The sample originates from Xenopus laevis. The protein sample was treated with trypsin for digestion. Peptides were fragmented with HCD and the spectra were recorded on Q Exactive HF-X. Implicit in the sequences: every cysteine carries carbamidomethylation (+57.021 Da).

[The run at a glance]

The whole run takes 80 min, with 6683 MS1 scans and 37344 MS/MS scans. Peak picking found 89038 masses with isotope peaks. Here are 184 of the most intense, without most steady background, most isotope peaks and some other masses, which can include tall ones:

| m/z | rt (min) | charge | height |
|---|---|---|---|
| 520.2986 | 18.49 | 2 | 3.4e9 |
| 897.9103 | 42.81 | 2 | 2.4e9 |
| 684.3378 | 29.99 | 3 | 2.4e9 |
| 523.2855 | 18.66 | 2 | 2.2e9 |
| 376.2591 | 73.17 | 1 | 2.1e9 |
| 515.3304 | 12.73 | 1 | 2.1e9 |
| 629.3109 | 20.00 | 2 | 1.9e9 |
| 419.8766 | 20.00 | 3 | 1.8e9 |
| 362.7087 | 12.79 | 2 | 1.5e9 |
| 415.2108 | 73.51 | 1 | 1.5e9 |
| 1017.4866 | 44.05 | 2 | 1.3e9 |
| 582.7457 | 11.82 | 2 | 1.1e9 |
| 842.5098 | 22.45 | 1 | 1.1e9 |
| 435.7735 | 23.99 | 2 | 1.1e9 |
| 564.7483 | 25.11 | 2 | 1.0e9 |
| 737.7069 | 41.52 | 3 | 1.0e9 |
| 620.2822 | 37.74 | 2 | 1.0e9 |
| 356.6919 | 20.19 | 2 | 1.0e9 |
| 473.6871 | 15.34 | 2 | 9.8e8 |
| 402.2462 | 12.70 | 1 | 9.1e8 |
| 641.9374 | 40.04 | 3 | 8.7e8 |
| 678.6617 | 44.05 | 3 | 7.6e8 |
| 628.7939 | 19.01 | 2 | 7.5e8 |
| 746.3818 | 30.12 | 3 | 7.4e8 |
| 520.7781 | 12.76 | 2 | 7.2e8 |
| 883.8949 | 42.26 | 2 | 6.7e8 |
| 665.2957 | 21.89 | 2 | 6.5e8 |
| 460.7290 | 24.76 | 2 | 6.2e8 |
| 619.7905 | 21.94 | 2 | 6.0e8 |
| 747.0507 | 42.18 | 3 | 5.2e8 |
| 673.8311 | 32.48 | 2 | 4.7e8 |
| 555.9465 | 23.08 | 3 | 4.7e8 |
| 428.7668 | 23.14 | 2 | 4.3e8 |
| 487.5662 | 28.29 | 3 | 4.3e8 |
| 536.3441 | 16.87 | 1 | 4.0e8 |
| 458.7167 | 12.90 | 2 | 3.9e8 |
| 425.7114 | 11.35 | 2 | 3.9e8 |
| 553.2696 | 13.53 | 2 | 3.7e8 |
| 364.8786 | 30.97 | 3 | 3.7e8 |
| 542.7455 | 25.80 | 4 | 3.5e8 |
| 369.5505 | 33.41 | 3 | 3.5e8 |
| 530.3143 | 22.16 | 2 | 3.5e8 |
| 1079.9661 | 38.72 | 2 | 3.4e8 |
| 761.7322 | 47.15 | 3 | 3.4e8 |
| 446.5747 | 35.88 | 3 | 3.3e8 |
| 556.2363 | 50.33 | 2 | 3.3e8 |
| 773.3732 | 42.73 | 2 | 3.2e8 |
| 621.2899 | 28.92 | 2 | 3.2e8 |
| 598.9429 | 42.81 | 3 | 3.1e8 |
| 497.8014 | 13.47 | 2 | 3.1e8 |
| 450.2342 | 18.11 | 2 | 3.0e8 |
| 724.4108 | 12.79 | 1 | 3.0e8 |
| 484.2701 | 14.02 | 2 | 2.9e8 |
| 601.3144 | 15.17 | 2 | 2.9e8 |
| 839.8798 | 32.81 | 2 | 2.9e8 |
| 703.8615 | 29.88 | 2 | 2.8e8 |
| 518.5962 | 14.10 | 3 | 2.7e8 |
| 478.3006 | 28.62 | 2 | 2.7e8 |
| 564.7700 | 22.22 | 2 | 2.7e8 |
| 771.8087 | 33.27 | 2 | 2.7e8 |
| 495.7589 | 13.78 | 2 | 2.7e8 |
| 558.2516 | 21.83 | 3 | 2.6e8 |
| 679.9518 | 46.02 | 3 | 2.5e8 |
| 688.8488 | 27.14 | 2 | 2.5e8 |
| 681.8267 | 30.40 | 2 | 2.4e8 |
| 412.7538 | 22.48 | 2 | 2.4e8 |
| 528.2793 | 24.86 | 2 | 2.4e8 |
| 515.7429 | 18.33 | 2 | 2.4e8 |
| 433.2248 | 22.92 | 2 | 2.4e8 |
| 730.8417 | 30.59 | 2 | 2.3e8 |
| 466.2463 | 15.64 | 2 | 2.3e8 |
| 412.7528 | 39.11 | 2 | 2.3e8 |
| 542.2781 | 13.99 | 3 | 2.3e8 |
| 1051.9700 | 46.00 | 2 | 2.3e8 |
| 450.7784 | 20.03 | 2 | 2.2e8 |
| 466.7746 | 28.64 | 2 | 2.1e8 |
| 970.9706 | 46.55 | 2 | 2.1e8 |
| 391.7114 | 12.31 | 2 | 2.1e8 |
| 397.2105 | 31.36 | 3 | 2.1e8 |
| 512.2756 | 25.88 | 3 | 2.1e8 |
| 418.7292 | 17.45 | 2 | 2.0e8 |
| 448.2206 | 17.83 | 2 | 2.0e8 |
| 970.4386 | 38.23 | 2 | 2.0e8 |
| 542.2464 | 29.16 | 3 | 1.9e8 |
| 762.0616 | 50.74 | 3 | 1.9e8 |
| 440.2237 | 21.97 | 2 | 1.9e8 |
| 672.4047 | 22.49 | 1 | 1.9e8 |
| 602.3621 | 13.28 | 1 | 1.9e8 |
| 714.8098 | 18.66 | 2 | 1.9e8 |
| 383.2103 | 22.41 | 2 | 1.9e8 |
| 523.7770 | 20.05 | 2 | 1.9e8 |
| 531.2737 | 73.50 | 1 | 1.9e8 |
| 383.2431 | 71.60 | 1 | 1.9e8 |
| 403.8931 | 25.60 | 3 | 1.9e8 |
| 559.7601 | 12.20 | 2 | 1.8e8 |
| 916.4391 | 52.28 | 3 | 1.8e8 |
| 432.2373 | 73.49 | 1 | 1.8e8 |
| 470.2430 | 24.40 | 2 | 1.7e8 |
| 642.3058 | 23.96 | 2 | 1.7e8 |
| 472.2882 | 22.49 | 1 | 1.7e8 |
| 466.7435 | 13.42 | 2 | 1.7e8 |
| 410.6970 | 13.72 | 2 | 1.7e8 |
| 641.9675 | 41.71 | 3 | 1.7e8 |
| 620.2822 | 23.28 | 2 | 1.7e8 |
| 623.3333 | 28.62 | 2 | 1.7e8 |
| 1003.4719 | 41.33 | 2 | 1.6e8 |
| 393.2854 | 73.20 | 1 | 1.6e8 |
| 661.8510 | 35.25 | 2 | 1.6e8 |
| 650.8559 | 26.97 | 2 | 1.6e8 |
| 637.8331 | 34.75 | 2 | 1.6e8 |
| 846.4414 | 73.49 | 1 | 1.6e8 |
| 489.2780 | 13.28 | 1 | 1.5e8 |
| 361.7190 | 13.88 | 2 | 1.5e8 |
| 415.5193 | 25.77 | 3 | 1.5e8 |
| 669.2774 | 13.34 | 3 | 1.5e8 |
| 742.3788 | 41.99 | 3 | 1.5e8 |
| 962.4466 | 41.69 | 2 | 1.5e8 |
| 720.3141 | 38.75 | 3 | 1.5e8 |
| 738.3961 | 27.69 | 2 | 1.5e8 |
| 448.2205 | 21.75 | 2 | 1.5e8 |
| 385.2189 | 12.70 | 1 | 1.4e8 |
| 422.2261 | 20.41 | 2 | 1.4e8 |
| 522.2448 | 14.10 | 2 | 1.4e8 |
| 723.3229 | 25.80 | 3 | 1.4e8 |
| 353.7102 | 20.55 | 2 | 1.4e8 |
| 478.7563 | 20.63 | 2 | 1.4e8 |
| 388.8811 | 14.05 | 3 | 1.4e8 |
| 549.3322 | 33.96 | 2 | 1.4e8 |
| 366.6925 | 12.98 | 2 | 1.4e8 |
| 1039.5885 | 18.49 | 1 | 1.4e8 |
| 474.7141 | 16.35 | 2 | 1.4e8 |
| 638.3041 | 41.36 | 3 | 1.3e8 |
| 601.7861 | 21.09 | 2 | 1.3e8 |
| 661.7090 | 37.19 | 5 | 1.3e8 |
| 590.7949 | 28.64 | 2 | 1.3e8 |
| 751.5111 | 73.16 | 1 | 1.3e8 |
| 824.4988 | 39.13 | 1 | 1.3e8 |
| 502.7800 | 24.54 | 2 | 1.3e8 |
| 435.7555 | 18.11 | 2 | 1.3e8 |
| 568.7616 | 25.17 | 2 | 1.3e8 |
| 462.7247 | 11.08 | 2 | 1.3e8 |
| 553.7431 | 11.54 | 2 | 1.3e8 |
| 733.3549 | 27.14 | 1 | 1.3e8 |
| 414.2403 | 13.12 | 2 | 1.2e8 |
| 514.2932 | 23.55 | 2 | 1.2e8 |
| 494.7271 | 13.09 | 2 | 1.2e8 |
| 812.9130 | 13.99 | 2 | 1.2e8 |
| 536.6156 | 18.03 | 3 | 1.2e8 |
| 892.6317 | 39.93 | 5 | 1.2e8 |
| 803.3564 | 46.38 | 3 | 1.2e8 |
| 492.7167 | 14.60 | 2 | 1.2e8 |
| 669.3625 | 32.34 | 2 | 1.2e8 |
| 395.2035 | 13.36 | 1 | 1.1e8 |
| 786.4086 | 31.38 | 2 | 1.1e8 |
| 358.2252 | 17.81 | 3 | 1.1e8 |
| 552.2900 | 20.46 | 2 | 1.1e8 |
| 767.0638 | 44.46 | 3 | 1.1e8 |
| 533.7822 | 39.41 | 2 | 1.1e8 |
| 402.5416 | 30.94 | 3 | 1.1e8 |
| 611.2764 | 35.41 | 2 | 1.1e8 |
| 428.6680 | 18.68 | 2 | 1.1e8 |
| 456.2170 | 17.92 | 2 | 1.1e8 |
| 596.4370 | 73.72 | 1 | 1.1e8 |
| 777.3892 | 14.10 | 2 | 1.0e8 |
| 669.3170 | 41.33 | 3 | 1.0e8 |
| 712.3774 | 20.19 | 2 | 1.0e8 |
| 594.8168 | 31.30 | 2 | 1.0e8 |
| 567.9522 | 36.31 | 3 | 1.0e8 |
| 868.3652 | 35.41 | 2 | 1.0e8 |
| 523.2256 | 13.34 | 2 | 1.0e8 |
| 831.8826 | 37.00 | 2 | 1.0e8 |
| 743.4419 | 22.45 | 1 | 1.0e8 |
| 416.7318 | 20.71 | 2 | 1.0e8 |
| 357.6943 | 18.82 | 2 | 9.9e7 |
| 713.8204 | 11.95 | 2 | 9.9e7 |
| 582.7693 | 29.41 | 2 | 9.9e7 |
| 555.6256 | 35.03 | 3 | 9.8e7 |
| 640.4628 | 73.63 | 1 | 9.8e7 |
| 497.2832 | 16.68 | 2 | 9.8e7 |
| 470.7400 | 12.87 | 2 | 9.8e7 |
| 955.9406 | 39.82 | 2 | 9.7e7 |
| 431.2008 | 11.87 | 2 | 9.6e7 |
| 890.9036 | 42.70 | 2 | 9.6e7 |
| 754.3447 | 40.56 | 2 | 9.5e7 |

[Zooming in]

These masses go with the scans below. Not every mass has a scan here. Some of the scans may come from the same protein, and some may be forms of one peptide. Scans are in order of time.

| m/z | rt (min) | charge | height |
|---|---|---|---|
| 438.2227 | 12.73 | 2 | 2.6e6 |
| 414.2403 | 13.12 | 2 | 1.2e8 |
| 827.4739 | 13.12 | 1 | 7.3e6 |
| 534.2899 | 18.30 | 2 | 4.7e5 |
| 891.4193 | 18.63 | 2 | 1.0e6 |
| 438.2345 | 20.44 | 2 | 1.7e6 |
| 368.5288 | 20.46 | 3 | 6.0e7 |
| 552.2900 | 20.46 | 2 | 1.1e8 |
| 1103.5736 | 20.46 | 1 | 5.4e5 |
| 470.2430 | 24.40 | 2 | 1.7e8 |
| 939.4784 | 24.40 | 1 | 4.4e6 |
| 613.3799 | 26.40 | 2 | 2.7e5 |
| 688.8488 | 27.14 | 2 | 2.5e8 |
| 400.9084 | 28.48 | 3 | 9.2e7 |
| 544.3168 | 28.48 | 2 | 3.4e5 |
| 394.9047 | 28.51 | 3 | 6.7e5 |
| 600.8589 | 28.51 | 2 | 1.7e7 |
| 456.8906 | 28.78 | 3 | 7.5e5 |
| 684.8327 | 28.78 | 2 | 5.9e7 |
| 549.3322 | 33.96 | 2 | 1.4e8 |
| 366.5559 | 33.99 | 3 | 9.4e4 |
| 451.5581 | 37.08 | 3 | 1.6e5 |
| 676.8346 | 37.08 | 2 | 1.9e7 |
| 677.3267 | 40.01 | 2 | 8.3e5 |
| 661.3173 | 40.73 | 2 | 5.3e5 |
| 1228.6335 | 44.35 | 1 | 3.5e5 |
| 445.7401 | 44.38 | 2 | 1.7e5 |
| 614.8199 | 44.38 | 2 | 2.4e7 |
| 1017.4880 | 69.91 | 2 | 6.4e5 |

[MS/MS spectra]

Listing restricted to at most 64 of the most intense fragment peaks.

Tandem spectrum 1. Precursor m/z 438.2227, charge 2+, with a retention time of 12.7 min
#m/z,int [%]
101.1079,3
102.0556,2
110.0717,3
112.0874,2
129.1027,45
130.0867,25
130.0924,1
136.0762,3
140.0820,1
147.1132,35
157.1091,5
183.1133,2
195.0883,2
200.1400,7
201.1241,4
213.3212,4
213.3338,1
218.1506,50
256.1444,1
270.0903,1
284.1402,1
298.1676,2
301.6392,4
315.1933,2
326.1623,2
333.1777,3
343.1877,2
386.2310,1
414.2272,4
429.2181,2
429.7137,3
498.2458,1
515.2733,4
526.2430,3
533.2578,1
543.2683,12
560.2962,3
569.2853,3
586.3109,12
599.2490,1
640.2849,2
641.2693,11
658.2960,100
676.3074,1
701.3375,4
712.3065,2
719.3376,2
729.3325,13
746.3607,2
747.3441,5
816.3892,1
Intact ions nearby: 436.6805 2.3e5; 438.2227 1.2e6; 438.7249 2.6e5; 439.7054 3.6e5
Top hit: RWAEDAK
Chance of being right: 0.99
Also possible: nothing close
Source protein: Apolipoprotein A-I precursor (apoa1.S, Q7SZA1)
Assignments: imm K at 101.1079, imm E at 102.0556, imm R-17 at 112.0874, y1-18 at 129.1027, y1-17 at 130.0867, y1 at 147.1132, y2-18 at 200.1400, y2-17 at 201.1241, y2 at 218.1506, a2 at 315.1933, b2-17 at 326.1623, y3 at 333.1777, b2 at 343.1877, a3 at 386.2310, b3 at 414.2272, p-18^2+ at 429.2181, p-17^2+ at 429.7137, a4 at 515.2733, b4-17 at 526.2430, y5 at 533.2578, b4 at 543.2683, b5-18 at 640.2849, b5-17 at 641.2693, b5 at 658.2960, a6 at 701.3375, b6-17 at 712.3065, y6 at 719.3376, b6 at 729.3325

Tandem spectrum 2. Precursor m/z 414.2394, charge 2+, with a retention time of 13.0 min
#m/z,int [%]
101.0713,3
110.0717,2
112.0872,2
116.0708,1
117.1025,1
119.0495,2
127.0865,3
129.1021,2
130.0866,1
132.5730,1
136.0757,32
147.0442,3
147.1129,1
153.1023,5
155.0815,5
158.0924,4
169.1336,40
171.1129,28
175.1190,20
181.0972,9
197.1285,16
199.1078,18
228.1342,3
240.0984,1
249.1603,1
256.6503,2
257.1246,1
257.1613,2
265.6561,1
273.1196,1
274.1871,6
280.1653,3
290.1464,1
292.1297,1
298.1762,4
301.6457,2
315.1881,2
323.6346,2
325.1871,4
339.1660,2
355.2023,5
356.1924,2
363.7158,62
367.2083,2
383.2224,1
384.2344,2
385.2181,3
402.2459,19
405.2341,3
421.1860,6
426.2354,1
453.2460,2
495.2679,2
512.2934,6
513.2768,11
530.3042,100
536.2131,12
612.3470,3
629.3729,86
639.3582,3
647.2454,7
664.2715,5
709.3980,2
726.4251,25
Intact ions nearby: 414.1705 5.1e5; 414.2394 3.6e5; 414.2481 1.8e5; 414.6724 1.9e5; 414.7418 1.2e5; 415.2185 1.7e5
Top hit: TPVQQVR
Chance of being right: 0.99
Also possible: nothing close
Source protein: Apolipoprotein A-I precursor (apoa1.S, Q7SZA1)
Assignments: imm Q at 101.0713, imm R-17 at 112.0872, y1-17 at 158.0924, int(PV-28) at 169.1336, a2 at 171.1129, y1 at 175.1190, b2-18 at 181.0972, int(PV) at 197.1285, b2 at 199.1078, int(VQ) at 228.1342, int(QQ) at 257.1246, y2-17 at 257.1613, y4^2+ at 265.6561, y2 at 274.1871, b3-18 at 280.1653, b3 at 298.1762, y5^2+ at 315.1881, int(PVQ) at 325.1871, y6-17^2+ at 355.2023, int(VQQ) at 356.1924, y6^2+ at 363.7158, y3-18 at 384.2344, y3-17 at 385.2181, y3 at 402.2459, p-18^2+ at 405.2341, b4 at 426.2354, int(PVQQ) at 453.2460, y4-18 at 512.2934, y4-17 at 513.2768, y4 at 530.3042, y5-17 at 612.3470, y5 at 629.3729, y6-17 at 709.3980, y6 at 726.4251

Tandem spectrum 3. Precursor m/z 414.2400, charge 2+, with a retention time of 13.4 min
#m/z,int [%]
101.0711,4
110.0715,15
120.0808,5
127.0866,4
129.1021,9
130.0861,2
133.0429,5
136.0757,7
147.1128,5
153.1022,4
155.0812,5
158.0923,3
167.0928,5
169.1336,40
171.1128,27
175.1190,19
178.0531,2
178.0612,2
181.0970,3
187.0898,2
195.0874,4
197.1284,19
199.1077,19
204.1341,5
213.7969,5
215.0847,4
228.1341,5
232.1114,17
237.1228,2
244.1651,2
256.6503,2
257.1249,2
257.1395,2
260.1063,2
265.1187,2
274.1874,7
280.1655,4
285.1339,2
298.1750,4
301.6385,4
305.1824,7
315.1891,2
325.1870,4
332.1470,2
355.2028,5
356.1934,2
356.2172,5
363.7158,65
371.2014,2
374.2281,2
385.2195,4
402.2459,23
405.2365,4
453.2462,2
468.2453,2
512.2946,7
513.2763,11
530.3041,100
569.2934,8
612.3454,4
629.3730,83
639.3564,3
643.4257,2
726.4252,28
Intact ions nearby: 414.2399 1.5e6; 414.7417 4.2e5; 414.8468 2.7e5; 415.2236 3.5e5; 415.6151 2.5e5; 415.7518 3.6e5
Same precursor as scan 2 and at about the same time. Shared peaks include that scan's y1, y2, y3, y4, y5, y5^2+, y6 and y6^2+.
Top hit: TPVQQVR
Chance of being right: 0.99
Also possible: nothing close
Source protein: Apolipoprotein A-I precursor (apoa1.S, Q7SZA1)
Assignments: imm Q at 101.0711, y1-17 at 158.0923, int(PV-28) at 169.1336, a2 at 171.1128, y1 at 175.1190, b2-18 at 181.0970, int(PV) at 197.1284, b2 at 199.1077, int(VQ) at 228.1341, int(QQ) at 257.1249, y4-17^2+ at 257.1395, y2 at 274.1874, b3-18 at 280.1655, b3 at 298.1750, y5^2+ at 315.1891, int(PVQ) at 325.1870, y6-17^2+ at 355.2028, int(VQQ) at 356.1934, y6^2+ at 363.7158, y3-17 at 385.2195, y3 at 402.2459, p-18^2+ at 405.2365, int(PVQQ) at 453.2462, y4-18 at 512.2946, y4-17 at 513.2763, y4 at 530.3041, y5-17 at 612.3454, y5 at 629.3730, y6 at 726.4252

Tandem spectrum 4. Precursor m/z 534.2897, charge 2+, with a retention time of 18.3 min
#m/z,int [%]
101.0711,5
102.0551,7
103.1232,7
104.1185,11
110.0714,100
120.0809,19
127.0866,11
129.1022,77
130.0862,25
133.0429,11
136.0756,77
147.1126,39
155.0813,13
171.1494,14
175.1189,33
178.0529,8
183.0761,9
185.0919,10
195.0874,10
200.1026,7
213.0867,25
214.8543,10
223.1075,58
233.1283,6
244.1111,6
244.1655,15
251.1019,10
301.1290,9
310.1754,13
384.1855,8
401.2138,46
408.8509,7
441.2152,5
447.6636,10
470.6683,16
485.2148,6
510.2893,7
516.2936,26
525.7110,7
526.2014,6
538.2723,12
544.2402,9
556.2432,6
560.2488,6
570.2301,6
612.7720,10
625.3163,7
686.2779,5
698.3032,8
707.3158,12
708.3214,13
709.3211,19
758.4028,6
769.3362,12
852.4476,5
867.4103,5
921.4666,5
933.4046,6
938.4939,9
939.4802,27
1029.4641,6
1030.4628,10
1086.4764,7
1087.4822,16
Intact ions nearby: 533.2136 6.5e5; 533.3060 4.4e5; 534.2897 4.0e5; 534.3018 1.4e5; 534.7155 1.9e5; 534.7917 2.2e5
Top hit: KSNLDSLYK
Chance of being right: 0.99
Also possible: nothing close
Source protein: Apolipoprotein A-I precursor (apoa1.S, Q7SZA1)
Assignments: y1-18 at 129.1022, y1-17 at 130.0862, imm Y at 136.0756, y1 at 147.1126, y2 at 310.1754, y4 at 510.2893, y5 at 625.3163, b7 at 758.4028, y7 at 852.4476, b8 at 921.4666, y8 at 939.4802

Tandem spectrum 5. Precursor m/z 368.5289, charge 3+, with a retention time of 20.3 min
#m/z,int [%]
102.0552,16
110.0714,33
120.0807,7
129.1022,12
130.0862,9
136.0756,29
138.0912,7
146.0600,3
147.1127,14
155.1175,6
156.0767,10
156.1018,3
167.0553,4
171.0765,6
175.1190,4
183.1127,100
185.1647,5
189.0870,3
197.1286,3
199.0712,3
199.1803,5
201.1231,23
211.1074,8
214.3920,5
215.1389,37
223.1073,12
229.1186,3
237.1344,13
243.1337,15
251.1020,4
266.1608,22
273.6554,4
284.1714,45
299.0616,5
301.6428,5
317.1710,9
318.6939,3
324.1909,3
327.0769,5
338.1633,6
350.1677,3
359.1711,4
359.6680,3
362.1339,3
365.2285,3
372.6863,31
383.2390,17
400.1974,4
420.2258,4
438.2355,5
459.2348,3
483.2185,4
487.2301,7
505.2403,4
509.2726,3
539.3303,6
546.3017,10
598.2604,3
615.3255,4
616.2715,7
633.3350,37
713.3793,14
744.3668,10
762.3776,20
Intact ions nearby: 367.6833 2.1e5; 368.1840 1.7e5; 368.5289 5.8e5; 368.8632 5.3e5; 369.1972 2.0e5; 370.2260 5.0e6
Top hit: EVLESYVHK
Chance of being right: 0.99
Also possible: nothing close
Source protein: Apolipoprotein A-I precursor (apoa1.S, Q7SZA1)
Assignments: a1 at 102.0552, imm H at 110.0714, y1-18 at 129.1022, y1-17 at 130.0862, imm Y at 136.0756, y1 at 147.1127, a2 at 201.1231, b2-18 at 211.1074, int(LE-28) at 215.1389, int(SY-28) at 223.1073, b2 at 229.1186, int(VH) at 237.1344, int(LE) at 243.1337, int(SY) at 251.1020, y2-18 at 266.1608, y4^2+ at 273.6554, y2 at 284.1714, y5^2+ at 317.1710, b3-18 at 324.1909, int(SYV) at 350.1677, y3-18 at 365.2285, y6-18^2+ at 372.6863, y3 at 383.2390, int(YVH) at 400.1974, y7^2+ at 438.2355, int(SYVH) at 487.2301, y4 at 546.3017, y5-18 at 615.3255, y5 at 633.3350, y6-18 at 744.3668, y6 at 762.3776

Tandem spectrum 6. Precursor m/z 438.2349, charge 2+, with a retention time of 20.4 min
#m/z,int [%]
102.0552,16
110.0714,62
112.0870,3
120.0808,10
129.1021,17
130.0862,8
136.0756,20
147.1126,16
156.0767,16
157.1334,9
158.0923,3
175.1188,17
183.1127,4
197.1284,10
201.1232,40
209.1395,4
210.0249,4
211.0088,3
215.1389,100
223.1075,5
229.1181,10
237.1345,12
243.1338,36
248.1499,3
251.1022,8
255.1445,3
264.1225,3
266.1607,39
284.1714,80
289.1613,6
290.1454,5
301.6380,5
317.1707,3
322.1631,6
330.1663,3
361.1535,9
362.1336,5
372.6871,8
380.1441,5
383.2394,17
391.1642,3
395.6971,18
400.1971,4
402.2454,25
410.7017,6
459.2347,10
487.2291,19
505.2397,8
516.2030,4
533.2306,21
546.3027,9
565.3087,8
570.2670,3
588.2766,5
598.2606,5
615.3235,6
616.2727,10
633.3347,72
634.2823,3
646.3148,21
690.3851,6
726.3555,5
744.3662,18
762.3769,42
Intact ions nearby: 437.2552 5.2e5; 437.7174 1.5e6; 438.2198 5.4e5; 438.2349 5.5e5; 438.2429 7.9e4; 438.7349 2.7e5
Relative to scan 5, this peptide measures about 228.11 Da lighter. The two peak together, so the shorter may have broken off the longer in the ion source. The peaks in common include that scan's y1, y2, y3, y4, y5, y5^2+ and y6.
Top hit: LESYVHK
Chance of being right: 0.99
Also possible: nothing close
Source protein: Apolipoprotein A-I precursor (apoa1.S, Q7SZA1)
Assignments: imm E at 102.0552, imm H at 110.0714, y1-18 at 129.1021, y1-17 at 130.0862, imm Y at 136.0756, y1 at 147.1126, int(VH-28) at 209.1395, a2 at 215.1389, int(SY-28) at 223.1075, int(VH) at 237.1345, b2 at 243.1338, int(SY) at 251.1022, y2-18 at 266.1607, y2 at 284.1714, y5^2+ at 317.1707, b3 at 330.1663, int(ESY-18) at 362.1336, y6-18^2+ at 372.6871, int(ESY) at 380.1441, y3 at 383.2394, int(YVH) at 400.1971, int(SYVH) at 487.2291, y4 at 546.3027, y5-18 at 615.3235, y5 at 633.3347, y6-18 at 744.3662, y6 at 762.3769

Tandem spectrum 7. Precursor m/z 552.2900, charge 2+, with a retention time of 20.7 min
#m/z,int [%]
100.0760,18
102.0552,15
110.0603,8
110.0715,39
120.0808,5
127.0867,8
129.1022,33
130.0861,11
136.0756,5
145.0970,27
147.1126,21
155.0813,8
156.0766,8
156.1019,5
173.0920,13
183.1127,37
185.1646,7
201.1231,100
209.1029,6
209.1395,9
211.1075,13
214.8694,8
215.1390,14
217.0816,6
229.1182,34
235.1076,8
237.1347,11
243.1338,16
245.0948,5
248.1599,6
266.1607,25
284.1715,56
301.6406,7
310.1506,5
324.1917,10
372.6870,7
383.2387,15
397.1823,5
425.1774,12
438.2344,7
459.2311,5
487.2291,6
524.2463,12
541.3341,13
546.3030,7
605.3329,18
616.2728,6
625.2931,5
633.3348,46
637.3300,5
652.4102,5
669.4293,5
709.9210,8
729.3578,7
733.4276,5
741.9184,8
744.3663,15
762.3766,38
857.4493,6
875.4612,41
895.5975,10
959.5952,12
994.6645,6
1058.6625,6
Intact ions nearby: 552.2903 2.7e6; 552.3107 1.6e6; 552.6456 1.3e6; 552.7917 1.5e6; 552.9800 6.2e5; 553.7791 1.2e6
Same neutral mass as scan 5, in a different charge state and at about the same time. Recurring here: scan 5's b2, y1, y2, y3, y4, y5, y6 and y7^2+.
Top hit: EVLESYVHK
Chance of being right: 0.99
Also possible: nothing close
Source protein: Apolipoprotein A-I precursor (apoa1.S, Q7SZA1)
Assignments: a1 at 102.0552, imm H at 110.0715, y1-18 at 129.1022, y1-17 at 130.0861, imm Y at 136.0756, y1 at 147.1126, a2 at 201.1231, int(VH-28) at 209.1395, b2-18 at 211.1075, int(LE-28) at 215.1390, int(ES) at 217.0816, b2 at 229.1182, int(VH) at 237.1347, int(LE) at 243.1338, y2-18 at 266.1607, y2 at 284.1715, b3-18 at 324.1917, y6-18^2+ at 372.6870, y3 at 383.2387, y7^2+ at 438.2344, int(SYVH) at 487.2291, y4 at 546.3030, y5 at 633.3348, y6-18 at 744.3663, y6 at 762.3766, y7-18 at 857.4493, y7 at 875.4612

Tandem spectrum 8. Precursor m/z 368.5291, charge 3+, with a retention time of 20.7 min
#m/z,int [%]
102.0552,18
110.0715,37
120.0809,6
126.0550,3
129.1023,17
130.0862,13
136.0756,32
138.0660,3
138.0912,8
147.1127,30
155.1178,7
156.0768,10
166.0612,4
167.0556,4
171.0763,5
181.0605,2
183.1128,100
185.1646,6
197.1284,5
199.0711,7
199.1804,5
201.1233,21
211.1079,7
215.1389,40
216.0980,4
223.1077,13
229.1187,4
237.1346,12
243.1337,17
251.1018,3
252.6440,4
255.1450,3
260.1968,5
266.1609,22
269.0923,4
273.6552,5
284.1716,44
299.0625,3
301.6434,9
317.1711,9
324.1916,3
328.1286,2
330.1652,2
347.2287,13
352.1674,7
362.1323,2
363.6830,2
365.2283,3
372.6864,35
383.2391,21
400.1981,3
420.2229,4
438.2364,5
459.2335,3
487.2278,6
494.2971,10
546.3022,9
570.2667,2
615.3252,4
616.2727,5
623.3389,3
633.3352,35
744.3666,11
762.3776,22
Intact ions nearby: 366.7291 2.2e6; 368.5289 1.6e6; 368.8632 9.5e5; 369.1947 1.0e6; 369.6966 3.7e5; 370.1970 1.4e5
Same neutral mass as scan 7, in a different charge state and at about the same time. Shared peaks include that scan's b2, y1, y2, y3, y4, y5, y6 and y7^2+.
Top hit: EVLESYVHK
Chance of being right: 0.99
Also possible: nothing close
Source protein: Apolipoprotein A-I precursor (apoa1.S, Q7SZA1)
Assignments: a1 at 102.0552, imm H at 110.0715, y1-18 at 129.1023, y1-17 at 130.0862, imm Y at 136.0756, y1 at 147.1127, a2 at 201.1233, b2-18 at 211.1079, int(LE-28) at 215.1389, int(SY-28) at 223.1077, b2 at 229.1187, int(VH) at 237.1346, int(LE) at 243.1337, int(SY) at 251.1018, y2-18 at 266.1609, y4^2+ at 273.6552, y2 at 284.1716, y5^2+ at 317.1711, b3-18 at 324.1916, int(LES) at 330.1652, y3-18 at 365.2283, y6-18^2+ at 372.6864, y3 at 383.2391, int(YVH) at 400.1981, y7^2+ at 438.2364, int(SYVH) at 487.2278, y4 at 546.3022, y5-18 at 615.3252, y5 at 633.3352, y6-18 at 744.3666, y6 at 762.3776

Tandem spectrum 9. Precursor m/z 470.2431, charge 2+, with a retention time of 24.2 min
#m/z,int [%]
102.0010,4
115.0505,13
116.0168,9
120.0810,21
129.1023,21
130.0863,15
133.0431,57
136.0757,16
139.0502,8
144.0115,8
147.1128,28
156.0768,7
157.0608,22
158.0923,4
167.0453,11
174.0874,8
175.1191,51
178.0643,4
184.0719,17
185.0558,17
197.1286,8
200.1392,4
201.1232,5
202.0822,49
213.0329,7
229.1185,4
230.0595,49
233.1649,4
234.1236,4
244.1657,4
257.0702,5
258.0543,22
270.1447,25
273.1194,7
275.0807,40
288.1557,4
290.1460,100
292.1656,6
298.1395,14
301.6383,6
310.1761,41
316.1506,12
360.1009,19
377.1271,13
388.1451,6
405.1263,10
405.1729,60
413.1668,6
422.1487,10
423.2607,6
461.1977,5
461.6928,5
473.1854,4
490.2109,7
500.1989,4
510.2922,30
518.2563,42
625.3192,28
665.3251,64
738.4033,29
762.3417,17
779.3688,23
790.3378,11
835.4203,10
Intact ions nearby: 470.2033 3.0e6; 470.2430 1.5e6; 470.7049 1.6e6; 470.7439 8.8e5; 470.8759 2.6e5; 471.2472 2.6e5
Compared with scan 4, this peptide measures about 128.09 Da lighter. Recurring here: that scan's y1, y2, y4 and y5.
Top hit: SNLDSLYK
Chance of being right: 0.99
Also possible: nothing close
Source protein: Apolipoprotein A-I precursor (apoa1.S, Q7SZA1)
Assignments: y1-18 at 129.1023, y1-17 at 130.0863, imm Y at 136.0757, y1 at 147.1128, a2 at 174.0874, b2-18 at 184.0719, b2-17 at 185.0558, b2 at 202.0822, y2-18 at 292.1656, b3-17 at 298.1395, y2 at 310.1761, int(LDS) at 316.1506, b4-17 at 413.1668, y3 at 423.2607, b5-17 at 500.1989, y4 at 510.2922, y5 at 625.3192, y6 at 738.4033, y7-17 at 835.4203

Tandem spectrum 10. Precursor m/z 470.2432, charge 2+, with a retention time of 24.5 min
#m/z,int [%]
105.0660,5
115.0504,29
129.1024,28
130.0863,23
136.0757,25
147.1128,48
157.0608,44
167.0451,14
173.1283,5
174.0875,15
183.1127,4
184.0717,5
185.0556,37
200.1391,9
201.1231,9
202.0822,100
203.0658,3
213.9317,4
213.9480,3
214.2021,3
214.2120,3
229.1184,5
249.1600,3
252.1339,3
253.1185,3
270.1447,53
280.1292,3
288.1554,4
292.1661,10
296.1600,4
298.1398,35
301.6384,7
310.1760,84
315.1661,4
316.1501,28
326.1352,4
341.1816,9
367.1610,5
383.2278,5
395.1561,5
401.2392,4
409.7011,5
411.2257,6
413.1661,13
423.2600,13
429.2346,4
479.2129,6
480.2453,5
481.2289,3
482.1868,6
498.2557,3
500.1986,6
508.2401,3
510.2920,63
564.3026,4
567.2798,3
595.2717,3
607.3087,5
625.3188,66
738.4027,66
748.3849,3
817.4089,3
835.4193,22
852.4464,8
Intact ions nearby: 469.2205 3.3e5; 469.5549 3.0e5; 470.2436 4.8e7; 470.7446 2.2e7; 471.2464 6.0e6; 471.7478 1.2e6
The same precursor as scan 9 and at about the same time. Shared peaks include scan 9's b2, y1, y2, y3, y4, y5 and y6.
Top hit: SNLDSLYK
Chance of being right: 0.99
Also possible: nothing close
Source protein: Apolipoprotein A-I precursor (apoa1.S, Q7SZA1)
Assignments: y1-18 at 129.1024, y1-17 at 130.0863, imm Y at 136.0757, y1 at 147.1128, int(SL-28) at 173.1283, a2 at 174.0875, int(SL-18) at 183.1127, b2-18 at 184.0717, b2-17 at 185.0556, int(SL) at 201.1231, b2 at 202.0822, int(DS) at 203.0658, int(LD) at 229.1184, y2-18 at 292.1661, b3-17 at 298.1398, y2 at 310.1760, b3 at 315.1661, int(LDS) at 316.1501, b4-17 at 413.1661, y3 at 423.2600, int(LDSL) at 429.2346, int(DSLY) at 479.2129, b5-17 at 500.1986, y4 at 510.2920, y5-18 at 607.3087, y5 at 625.3188, y6 at 738.4027, y7-17 at 835.4193, y7 at 852.4464

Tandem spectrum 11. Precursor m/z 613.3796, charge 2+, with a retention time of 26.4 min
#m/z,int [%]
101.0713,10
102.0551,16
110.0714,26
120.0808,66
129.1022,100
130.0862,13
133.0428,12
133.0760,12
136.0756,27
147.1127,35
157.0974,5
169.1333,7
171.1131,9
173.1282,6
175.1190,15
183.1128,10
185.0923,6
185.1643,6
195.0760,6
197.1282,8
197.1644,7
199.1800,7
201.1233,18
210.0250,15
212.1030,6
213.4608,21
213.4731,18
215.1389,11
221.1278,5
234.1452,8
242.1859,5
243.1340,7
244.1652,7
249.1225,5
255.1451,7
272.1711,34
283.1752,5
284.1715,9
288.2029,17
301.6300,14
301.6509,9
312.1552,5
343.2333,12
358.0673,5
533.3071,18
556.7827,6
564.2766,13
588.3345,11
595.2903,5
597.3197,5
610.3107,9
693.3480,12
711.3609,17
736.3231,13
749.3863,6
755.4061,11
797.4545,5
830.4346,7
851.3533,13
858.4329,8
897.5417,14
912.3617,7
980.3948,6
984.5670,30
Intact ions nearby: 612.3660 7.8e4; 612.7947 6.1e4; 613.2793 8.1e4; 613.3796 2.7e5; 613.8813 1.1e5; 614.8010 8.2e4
Top hit: KISPLVAELQK
Chance of being right: 0.75
Also possible: none of these [0.25]
Source protein: Apolipoprotein A-I precursor (apoa1.S, Q7SZA1), if the peptide is right
Assignments: imm Q at 101.0713, imm E at 102.0551, y1-18 at 129.1022, y1-17 at 130.0862, y1 at 147.1127, b2 at 242.1859, y5 at 588.3345, y8 at 897.5417, y9 at 984.5670

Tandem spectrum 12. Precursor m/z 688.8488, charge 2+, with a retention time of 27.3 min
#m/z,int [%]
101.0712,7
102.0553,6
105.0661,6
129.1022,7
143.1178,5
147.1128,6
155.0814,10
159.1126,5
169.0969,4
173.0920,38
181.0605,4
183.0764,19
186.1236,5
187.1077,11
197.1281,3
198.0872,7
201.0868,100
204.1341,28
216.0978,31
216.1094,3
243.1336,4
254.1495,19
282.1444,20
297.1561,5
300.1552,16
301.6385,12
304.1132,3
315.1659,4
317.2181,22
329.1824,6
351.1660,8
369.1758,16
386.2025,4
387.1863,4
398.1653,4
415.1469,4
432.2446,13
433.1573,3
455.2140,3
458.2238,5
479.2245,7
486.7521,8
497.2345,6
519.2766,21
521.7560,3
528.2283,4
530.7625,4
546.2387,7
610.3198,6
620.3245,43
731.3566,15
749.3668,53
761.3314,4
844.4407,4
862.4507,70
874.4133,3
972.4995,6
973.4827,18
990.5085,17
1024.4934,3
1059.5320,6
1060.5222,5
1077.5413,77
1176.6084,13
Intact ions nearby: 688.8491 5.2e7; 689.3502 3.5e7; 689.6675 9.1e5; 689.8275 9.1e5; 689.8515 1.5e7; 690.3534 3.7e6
Top hit: EAVSQLETSDLGK
Chance of being right: 0.99
Also possible: nothing close
Source protein: Apolipoprotein A-I precursor (apoa1.S, Q7SZA1)
Assignments: imm Q at 101.0712, a1 at 102.0553, y1-18 at 129.1022, y1 at 147.1128, a2 at 173.0920, b2-18 at 183.0764, y2-18 at 186.1236, y2-17 at 187.1077, int(SQ-18) at 198.0872, b2 at 201.0868, y2 at 204.1341, int(SQ) at 216.0978, int(LE) at 243.1336, b3-18 at 282.1444, int(VSQ-18) at 297.1561, b3 at 300.1552, int(TSD) at 304.1132, int(VSQ) at 315.1659, y3 at 317.2181, int(SQL) at 329.1824, b4-18 at 369.1758, int(AVSQ) at 386.2025, b4 at 387.1863, y4 at 432.2446, int(ETSD) at 433.1573, int(SQLE) at 458.2238, y9-18^2+ at 486.7521, b5-18 at 497.2345, y5 at 519.2766, y10-17^2+ at 530.7625, b6-18 at 610.3198, y6 at 620.3245, y7-18 at 731.3566, y7 at 749.3668, y8-18 at 844.4407, y8 at 862.4507, y9-18 at 972.4995, y9-17 at 973.4827, y9 at 990.5085, y10-18 at 1059.5320, y10-17 at 1060.5222, y10 at 1077.5413, y11 at 1176.6084

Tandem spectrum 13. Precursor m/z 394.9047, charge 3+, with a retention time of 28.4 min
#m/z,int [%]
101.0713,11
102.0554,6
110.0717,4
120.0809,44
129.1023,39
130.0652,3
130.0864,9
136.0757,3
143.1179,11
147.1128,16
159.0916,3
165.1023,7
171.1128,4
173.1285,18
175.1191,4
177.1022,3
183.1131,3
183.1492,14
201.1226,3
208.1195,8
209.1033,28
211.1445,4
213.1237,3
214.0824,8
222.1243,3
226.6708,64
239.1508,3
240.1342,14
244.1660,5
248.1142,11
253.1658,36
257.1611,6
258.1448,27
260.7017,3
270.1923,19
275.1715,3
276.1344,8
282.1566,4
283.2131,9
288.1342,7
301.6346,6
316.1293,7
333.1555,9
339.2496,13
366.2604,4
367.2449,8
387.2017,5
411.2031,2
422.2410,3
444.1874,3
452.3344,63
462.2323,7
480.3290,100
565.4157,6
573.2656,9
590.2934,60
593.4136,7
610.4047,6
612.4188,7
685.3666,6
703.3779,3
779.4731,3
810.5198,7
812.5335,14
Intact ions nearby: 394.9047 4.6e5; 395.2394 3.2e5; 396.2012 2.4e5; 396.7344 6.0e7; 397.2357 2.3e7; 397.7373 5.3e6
Top hit: IRPILE[-18.0106]GFQK
Chance of being right: 0.90
Also possible: nothing close
Source protein: Apolipoprotein A-I precursor (apoa1.S, Q7SZA1)
Assignments: imm Q at 101.0713, imm F at 120.0809, y1-18 at 129.1023, y1-17 at 130.0864, y1 at 147.1128, b3-18^2+ at 175.1191, int(PI-28) at 183.1492, int(PI) at 211.1445, y4^2+ at 240.1342, b2-17 at 253.1658, y2-18 at 257.1611, y2-17 at 258.1448, b2 at 270.1923, y2 at 275.1715, int(FQ) at 276.1344, int(E[-18.0106]GF) at 316.1293, int(GFQ) at 333.1555, a3 at 339.2496, b3 at 367.2449, y3 at 422.2410, int(E[-18.0106]GFQ) at 444.1874, a4 at 452.3344, y4-17 at 462.2323, b4 at 480.3290, a5 at 565.4157, y5-17 at 573.2656, y5 at 590.2934, b5 at 593.4136, y6-18 at 685.3666, y6 at 703.3779

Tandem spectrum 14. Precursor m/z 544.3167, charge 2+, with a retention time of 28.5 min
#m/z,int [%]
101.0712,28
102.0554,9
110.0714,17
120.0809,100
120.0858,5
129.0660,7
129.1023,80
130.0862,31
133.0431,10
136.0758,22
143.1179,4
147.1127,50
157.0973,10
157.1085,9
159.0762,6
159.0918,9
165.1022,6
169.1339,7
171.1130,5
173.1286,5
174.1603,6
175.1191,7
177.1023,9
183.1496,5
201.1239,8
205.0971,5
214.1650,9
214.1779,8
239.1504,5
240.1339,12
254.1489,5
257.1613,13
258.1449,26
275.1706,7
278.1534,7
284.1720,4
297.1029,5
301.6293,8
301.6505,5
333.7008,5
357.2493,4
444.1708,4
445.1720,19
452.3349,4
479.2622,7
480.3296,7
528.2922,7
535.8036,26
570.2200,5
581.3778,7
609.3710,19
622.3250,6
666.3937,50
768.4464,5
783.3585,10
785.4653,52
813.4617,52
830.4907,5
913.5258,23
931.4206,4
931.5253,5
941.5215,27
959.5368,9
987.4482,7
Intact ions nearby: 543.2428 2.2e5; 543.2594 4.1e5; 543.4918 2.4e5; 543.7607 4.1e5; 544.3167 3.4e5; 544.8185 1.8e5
Compared with scan 13, this peptide measures about 95.07 Da lighter. The two peak together, so the shorter may have broken off the longer in the ion source. Shared peaks include that scan's y1, y2 and y4^2+.
Top hit: RPILEGFQK
Chance of being right: 0.99
Also possible: nothing close
Source protein: Apolipoprotein A-I precursor (apoa1.S, Q7SZA1)
Assignments: imm Q at 101.0712, imm E at 102.0554, imm F at 120.0809, y1-18 at 129.1023, y1-17 at 130.0862, y1 at 147.1127, int(GF-28) at 177.1023, int(GF) at 205.0971, y4^2+ at 240.1339, y2-18 at 257.1613, y2-17 at 258.1449, y2 at 275.1706, b6^2+ at 333.7008, a4 at 452.3349, y4 at 479.2622, b4 at 480.3296, p-17^2+ at 535.8036, a5 at 581.3778, b5 at 609.3710, b6 at 666.3937, a7 at 785.4653, b7 at 813.4617, a8 at 913.5258, y8 at 931.5253, b8 at 941.5215

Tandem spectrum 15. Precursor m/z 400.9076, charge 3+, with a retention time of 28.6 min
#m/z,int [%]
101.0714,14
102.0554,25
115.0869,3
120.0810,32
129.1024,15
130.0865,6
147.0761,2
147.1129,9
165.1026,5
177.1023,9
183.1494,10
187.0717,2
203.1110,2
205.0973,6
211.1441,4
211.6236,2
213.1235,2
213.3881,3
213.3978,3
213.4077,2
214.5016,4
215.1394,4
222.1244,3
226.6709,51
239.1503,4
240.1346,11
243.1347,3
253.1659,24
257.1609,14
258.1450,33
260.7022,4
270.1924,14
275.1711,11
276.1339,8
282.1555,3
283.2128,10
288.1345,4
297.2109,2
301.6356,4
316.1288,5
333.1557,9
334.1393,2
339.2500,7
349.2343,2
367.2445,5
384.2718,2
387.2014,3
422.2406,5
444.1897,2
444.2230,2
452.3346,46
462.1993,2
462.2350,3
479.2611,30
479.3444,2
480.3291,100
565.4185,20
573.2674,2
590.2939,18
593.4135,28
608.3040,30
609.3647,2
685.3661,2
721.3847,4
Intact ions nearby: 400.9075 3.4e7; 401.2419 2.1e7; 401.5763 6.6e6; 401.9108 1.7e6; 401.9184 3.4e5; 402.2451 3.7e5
Compared with scan 13, this peptide measures about 18.01 Da heavier. The peaks in common include scan 13's b2, b3, b4, b5, y1, y2, y3 and y4^2+. Moved by the same mass: scan 13's y5 to 608.3040, y6 to 721.3847.
Top hit: IRPILEGFQK
Chance of being right: 0.99
Also possible: nothing close
Source protein: Apolipoprotein A-I precursor (apoa1.S, Q7SZA1)
Assignments: imm Q at 101.0714, imm E at 102.0554, imm F at 120.0810, y1-18 at 129.1024, y1-17 at 130.0865, y1 at 147.1129, int(GF-28) at 177.1023, int(PI-28) at 183.1494, int(EG) at 187.0717, y3-17^2+ at 203.1110, int(GF) at 205.0973, int(PI) at 211.1441, y3^2+ at 211.6236, int(LE-28) at 215.1394, y4^2+ at 240.1346, int(LE) at 243.1347, b2-17 at 253.1659, y2-18 at 257.1609, y2-17 at 258.1450, b2 at 270.1924, y2 at 275.1711, int(FQ) at 276.1339, b5^2+ at 297.2109, int(EGF-18) at 316.1288, int(GFQ) at 333.1557, int(EGF) at 334.1393, a3 at 339.2500, b3-18 at 349.2343, b3 at 367.2445, y3 at 422.2406, a4 at 452.3346, int(EGFQ) at 462.1993, y4-17 at 462.2350, y4 at 479.2611, b4 at 480.3291, a5 at 565.4185, y5-18 at 590.2939, b5 at 593.4135, y5 at 608.3040, y6 at 721.3847

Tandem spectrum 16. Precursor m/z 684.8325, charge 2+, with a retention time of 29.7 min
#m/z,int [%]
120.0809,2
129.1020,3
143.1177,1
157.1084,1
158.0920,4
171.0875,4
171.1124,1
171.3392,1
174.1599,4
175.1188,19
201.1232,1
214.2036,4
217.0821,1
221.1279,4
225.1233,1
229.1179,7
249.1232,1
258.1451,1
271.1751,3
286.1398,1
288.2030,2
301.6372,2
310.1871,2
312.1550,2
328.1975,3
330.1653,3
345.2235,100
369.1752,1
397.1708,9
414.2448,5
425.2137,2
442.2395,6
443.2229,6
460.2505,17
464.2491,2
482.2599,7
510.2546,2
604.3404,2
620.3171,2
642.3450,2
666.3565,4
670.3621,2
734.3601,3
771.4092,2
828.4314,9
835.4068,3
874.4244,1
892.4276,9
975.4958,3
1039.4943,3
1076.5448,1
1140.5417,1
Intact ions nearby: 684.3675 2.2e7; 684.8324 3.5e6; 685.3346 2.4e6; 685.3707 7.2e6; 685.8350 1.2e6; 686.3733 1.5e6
Top hit: LDTFGTNAM[+15.9949]NLR
Chance of being right: 0.99
Also possible: nothing close
Source protein: Apolipoprotein A-I precursor (apoa1.S, Q7SZA1)
Assignments: imm F at 120.0809, y1-18 at 157.1084, y1-17 at 158.0920, y1 at 175.1188, a2 at 201.1232, b2 at 229.1179, y2-17 at 271.1751, y2 at 288.2030, b3-18 at 312.1550, b3 at 330.1653, y5 at 620.3171, y6-64 at 670.3621, y6 at 734.3601, y7-64 at 771.4092, y8-64 at 828.4314, y7 at 835.4068, y8-18 at 874.4244, y8 at 892.4276, y9-64 at 975.4958, y9 at 1039.4943, y10-64 at 1076.5448, y10 at 1140.5417

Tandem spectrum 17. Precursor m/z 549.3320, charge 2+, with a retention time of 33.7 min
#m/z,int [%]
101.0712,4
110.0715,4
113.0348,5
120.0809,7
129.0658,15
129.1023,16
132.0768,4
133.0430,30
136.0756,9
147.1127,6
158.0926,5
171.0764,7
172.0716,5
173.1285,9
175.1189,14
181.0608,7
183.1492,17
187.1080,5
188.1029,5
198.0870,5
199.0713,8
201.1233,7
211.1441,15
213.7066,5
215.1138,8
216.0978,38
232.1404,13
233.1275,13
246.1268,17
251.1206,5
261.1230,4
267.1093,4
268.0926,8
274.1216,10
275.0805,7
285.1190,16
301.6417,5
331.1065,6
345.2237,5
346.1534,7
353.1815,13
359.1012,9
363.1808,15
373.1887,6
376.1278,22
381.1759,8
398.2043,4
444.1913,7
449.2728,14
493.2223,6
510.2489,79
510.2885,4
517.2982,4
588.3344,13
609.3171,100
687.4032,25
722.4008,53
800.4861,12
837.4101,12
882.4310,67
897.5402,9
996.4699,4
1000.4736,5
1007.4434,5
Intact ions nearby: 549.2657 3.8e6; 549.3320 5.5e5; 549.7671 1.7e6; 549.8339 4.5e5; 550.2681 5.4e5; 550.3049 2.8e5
Top hit: ISPLVAELQK
Chance of being right: 0.90
Also possible: nothing close
Source protein: Apolipoprotein A-I precursor (apoa1.S, Q7SZA1)
Assignments: imm Q at 101.0712, y1-18 at 129.1023, y1 at 147.1127, a2 at 173.1285, b2 at 201.1233, y8^2+ at 449.2728, y4 at 517.2982, y5 at 588.3344, y6 at 687.4032, y7 at 800.4861, y8 at 897.5402

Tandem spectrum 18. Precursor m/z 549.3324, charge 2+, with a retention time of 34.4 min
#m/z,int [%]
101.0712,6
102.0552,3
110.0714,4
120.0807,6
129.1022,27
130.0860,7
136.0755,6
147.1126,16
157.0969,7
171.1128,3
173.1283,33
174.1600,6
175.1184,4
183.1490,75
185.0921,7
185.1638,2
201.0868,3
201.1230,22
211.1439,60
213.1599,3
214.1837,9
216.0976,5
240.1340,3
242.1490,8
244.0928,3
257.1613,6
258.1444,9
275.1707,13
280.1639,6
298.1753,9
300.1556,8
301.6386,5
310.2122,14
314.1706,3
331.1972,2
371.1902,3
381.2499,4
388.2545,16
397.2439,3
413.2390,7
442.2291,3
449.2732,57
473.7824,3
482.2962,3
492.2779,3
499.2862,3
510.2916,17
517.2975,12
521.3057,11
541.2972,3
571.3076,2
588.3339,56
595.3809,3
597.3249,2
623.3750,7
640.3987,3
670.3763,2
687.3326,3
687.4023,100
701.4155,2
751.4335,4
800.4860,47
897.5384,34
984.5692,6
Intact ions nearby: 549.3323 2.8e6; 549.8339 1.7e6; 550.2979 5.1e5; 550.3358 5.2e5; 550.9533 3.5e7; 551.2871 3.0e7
Same precursor as scan 17. Recurring here: that scan's b2, y1, y4, y5, y6, y7, y8 and y8^2+.
Top hit: ISPLVAELQK
Chance of being right: 0.99
Also possible: nothing close
Source protein: Apolipoprotein A-I precursor (apoa1.S, Q7SZA1)
Assignments: imm Q at 101.0712, imm E at 102.0552, y1-18 at 129.1022, y1-17 at 130.0860, y1 at 147.1126, int(SP-28) at 157.0969, int(VA) at 171.1128, a2 at 173.1283, int(PL-28) at 183.1490, int(SP) at 185.0921, int(LV-28) at 185.1638, int(AE) at 201.0868, b2 at 201.1230, int(PL) at 211.1439, int(LV) at 213.1599, int(LQ) at 242.1490, y2-18 at 257.1613, y2-17 at 258.1444, y2 at 275.1707, b3-18 at 280.1639, b3 at 298.1753, int(VAE) at 300.1556, int(PLV) at 310.2122, int(AEL) at 314.1706, int(ELQ) at 371.1902, int(PLVA) at 381.2499, y3 at 388.2545, int(SPLV) at 397.2439, int(LVAE) at 413.2390, int(AELQ) at 442.2291, y8^2+ at 449.2732, y4-18 at 499.2862, int(PLVAE) at 510.2916, y4 at 517.2975, y5-17 at 571.3076, y5 at 588.3339, int(PLVAEL) at 623.3750, y6-17 at 670.3763, y6 at 687.4023, y7 at 800.4860, y8 at 897.5384, y9 at 984.5692

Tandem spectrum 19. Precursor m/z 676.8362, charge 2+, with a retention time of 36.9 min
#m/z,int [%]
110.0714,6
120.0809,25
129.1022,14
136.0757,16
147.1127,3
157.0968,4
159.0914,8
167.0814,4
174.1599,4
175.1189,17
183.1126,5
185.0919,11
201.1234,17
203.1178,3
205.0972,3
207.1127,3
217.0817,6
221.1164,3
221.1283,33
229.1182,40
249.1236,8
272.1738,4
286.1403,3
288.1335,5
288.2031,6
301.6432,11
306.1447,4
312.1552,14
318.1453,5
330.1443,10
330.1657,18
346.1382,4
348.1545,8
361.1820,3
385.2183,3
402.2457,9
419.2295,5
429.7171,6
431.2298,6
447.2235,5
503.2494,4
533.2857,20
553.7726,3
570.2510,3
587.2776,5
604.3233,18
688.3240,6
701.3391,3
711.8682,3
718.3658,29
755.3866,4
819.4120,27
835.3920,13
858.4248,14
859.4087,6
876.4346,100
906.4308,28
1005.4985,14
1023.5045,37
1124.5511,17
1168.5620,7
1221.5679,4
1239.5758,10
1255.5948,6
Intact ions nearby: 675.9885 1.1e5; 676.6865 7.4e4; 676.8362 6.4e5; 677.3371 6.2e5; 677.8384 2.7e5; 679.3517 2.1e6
Compared with scan 16, the neutral mass is about 15.99 Da lighter. Recurring here: that scan's b2, b3, y1 and y2. Moved by the same mass: that scan's y5 to 604.3233, y6 to 718.3658, y7 to 819.4120, y8 to 876.4346, y9 to 1023.5045.
Top hit: LDTFGTNAMNLR
Chance of being right: 0.99
Also possible: nothing close
Source protein: Apolipoprotein A-I precursor (apoa1.S, Q7SZA1)
Assignments: imm F at 120.0809, y1 at 175.1189, a2 at 201.1234, int(FG) at 205.0972, int(DT) at 217.0817, int(TF-28) at 221.1283, b2 at 229.1182, int(TF) at 249.1236, int(TFG-18) at 288.1335, y2 at 288.2031, int(TFG) at 306.1447, b3-18 at 312.1552, b3 at 330.1657, y3-17 at 385.2183, y3 at 402.2457, y8-18^2+ at 429.7171, y9-18^2+ at 503.2494, y4 at 533.2857, y10-18^2+ at 553.7726, y5 at 604.3233, y6-17 at 701.3391, y6 at 718.3658, y7 at 819.4120, y8-18 at 858.4248, y8-17 at 859.4087, y8 at 876.4346, y9-18 at 1005.4985, y9 at 1023.5045, y10 at 1124.5511, y11-18 at 1221.5679, y11 at 1239.5758

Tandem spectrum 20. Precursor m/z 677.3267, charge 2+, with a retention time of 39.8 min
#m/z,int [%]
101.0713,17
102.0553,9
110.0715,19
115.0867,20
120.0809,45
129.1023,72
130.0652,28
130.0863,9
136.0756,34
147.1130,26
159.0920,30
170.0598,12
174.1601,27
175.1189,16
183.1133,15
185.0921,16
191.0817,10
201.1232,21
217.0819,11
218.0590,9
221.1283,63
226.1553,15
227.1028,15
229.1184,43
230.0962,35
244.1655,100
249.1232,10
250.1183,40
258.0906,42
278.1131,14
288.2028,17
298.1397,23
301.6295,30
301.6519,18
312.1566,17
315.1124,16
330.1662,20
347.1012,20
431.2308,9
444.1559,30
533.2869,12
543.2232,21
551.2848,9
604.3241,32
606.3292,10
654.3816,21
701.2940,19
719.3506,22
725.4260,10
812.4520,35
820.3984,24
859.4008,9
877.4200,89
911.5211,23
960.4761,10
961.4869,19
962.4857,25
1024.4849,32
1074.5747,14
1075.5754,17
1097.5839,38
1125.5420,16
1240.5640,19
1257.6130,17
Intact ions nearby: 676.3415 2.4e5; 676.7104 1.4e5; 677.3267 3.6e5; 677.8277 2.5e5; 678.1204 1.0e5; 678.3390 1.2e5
Relative to scan 19, this peptide measures about 0.98 Da heavier. The peaks in common include scan 19's b2, b3, y1, y2, y4 and y5. Moved by the same mass: scan 19's y6 to 719.3506, y7 to 820.3984, y8 to 877.4200, y9 to 1024.4849, y10 to 1125.5420.
Top hit: LDTFGTN[+0.9840]AMNLR
Chance of being right: 0.99
Also possible: nothing close
Source protein: Apolipoprotein A-I precursor (apoa1.S, Q7SZA1)
Assignments: imm F at 120.0809, y1 at 175.1189, a2 at 201.1232, b2 at 229.1184, y2 at 288.2028, b3-18 at 312.1566, b3 at 330.1662, y4 at 533.2869, y5 at 604.3241, y6 at 719.3506, y7 at 820.3984, y8 at 877.4200, y9 at 1024.4849, y10 at 1125.5420, y11 at 1240.5640

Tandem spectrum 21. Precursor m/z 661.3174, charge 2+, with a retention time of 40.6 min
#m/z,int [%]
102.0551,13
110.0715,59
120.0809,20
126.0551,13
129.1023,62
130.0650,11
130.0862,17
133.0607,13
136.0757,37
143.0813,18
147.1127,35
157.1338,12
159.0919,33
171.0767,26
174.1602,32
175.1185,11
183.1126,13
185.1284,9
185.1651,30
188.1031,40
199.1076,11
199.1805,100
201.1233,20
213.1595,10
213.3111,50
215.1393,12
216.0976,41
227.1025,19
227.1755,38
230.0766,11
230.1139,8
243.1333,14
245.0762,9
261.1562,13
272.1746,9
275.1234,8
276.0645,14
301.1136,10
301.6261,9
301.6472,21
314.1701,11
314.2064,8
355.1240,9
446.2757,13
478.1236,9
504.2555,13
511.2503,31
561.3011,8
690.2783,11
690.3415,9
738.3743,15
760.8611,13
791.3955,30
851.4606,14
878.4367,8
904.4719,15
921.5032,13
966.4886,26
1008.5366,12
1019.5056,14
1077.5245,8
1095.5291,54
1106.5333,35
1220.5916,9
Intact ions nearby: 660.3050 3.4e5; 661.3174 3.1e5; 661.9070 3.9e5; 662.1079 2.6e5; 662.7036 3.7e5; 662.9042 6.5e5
Top hit: NTSDLTEDWLK
Chance of being right: 0.99
Also possible: nothing close
Source protein: a variant or close relative of Glia maturation factor (gmfb.L, Q5U558)
Assignments: imm E at 102.0551, y1-18 at 129.1023, y1-17 at 130.0862, y1 at 147.1127, imm W at 159.0919, a2 at 188.1031, b2 at 216.0976, y3 at 446.2757, y4 at 561.3011, y5 at 690.3415, y6 at 791.3955, y7 at 904.4719, y8 at 1019.5056, y9 at 1106.5333

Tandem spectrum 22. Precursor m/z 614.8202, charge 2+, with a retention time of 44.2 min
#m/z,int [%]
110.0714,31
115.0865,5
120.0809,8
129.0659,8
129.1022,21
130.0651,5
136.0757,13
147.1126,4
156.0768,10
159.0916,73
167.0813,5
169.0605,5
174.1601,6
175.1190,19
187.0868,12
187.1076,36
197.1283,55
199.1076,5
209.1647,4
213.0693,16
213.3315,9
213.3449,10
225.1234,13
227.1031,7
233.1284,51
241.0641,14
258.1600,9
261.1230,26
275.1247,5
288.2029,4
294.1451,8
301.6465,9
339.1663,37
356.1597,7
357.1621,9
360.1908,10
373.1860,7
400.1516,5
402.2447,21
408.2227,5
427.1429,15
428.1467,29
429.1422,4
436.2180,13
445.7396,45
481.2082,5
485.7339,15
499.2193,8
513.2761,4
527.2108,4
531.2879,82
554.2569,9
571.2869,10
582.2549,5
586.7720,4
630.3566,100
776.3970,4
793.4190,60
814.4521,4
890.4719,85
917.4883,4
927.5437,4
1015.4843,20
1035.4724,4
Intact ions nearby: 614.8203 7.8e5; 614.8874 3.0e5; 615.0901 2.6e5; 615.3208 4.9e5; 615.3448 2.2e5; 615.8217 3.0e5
Top hit: [-17.0265]-QINPYVENIR
Chance of being right: 0.99
Also possible: nothing close
Source protein: Apolipoprotein A-I precursor (apoa1.S, Q7SZA1)
Assignments: imm Y at 136.0757, y1 at 175.1190, a2 at 197.1283, b2 at 225.1234, int(PY-28) at 233.1284, int(PY) at 261.1230, y2 at 288.2029, b3 at 339.1663, int(PYV) at 360.1908, y3 at 402.2447, a4 at 408.2227, b4 at 436.2180, y7^2+ at 445.7396, y4-18 at 513.2761, y4 at 531.2879, b5-17 at 582.2549, y5 at 630.3566, y6-17 at 776.3970, y6 at 793.4190, y7 at 890.4719

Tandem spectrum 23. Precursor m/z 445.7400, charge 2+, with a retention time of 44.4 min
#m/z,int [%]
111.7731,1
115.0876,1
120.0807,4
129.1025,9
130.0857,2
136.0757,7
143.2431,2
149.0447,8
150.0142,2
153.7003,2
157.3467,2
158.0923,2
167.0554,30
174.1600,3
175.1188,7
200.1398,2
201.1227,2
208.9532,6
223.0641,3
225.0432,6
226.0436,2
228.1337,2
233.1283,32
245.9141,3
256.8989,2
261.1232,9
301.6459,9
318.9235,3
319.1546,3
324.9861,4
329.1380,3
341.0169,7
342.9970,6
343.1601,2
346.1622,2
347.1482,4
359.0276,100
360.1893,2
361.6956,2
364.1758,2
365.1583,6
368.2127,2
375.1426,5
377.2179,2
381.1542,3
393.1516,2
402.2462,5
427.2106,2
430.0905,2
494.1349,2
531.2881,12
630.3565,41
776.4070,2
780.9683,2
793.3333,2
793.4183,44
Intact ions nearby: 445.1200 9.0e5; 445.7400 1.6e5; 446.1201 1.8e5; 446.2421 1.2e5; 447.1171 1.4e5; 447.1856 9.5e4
Against scan 22, this peptide measures about 338.16 Da lighter. The two peak together, so the shorter may have broken off the longer in the ion source. The peaks in common include scan 22's y1, y3, y4, y5 and y6.
Top hit: PYVENIR
Chance of being right: 0.98
Also possible: nothing close
Source protein: Apolipoprotein A-I precursor (apoa1.S, Q7SZA1)
Assignments: imm Y at 136.0757, y1-17 at 158.0923, y1 at 175.1188, a2 at 233.1283, b2 at 261.1232, int(VEN) at 343.1601, b3 at 360.1893, y3 at 402.2462, y4 at 531.2881, y5 at 630.3565, y6 at 793.4183

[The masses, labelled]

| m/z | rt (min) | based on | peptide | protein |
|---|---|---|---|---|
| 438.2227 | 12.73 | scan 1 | RWAEDAK | apoa1.S |
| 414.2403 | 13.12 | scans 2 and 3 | TPVQQVR | apoa1.S |
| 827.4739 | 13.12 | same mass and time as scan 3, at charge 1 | TPVQQVR | apoa1.S |
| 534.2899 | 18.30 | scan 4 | KSNLDSLYK | apoa1.S |
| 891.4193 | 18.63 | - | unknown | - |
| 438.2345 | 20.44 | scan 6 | LESYVHK | apoa1.S |
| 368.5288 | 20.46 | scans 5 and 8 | EVLESYVHK | apoa1.S |
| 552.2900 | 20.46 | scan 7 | EVLESYVHK | apoa1.S |
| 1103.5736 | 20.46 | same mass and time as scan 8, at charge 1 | EVLESYVHK | apoa1.S |
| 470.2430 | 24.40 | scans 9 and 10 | SNLDSLYK | apoa1.S |
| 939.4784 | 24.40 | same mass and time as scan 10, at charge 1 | SNLDSLYK | apoa1.S |
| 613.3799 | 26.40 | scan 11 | KISPLVAELQK (uncertain) | apoa1.S, if the peptide is right |
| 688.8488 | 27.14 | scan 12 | EAVSQLETSDLGK | apoa1.S |
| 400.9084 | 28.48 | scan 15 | IRPILEGFQK | apoa1.S |
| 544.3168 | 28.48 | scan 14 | RPILEGFQK | apoa1.S |
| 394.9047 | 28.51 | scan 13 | IRPILE[-18.0106]GFQK | apoa1.S |
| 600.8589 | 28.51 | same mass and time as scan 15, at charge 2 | IRPILEGFQK | apoa1.S |
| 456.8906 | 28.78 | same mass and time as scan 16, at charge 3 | LDTFGTNAM[+15.9949]NLR | apoa1.S |
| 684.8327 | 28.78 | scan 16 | LDTFGTNAM[+15.9949]NLR | apoa1.S |
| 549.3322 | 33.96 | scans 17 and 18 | ISPLVAELQK | apoa1.S |
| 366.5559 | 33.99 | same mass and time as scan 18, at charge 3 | ISPLVAELQK | apoa1.S |
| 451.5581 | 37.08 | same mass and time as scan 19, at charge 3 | LDTFGTNAMNLR | apoa1.S |
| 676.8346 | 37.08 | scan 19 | LDTFGTNAMNLR | apoa1.S |
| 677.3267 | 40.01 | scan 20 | LDTFGTN[+0.9840]AMNLR | apoa1.S |
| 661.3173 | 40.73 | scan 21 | NTSDLTEDWLK | a variant or close relative of gmfb.L |
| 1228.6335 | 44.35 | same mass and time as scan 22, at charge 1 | [-17.0265]-QINPYVENIR | apoa1.S |
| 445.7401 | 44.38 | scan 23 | PYVENIR | apoa1.S |
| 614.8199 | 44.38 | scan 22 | [-17.0265]-QINPYVENIR | apoa1.S |
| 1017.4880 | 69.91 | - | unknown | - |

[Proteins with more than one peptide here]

- Scans 1, 2, 3, 4, 5, 6, 7, 8, 9, 10, 12, 13, 14, 15, 16, 17, 18, 19, 20, 22 and 23: 13 peptides of Apolipoprotein A-I precursor (apoa1.S, Q7SZA1). These scans cover residues 29-44, 51-63, 73-84, 86-95, 113-129, 135-144 and 147-155 of its 260 residues. Scan 11 may belong here too.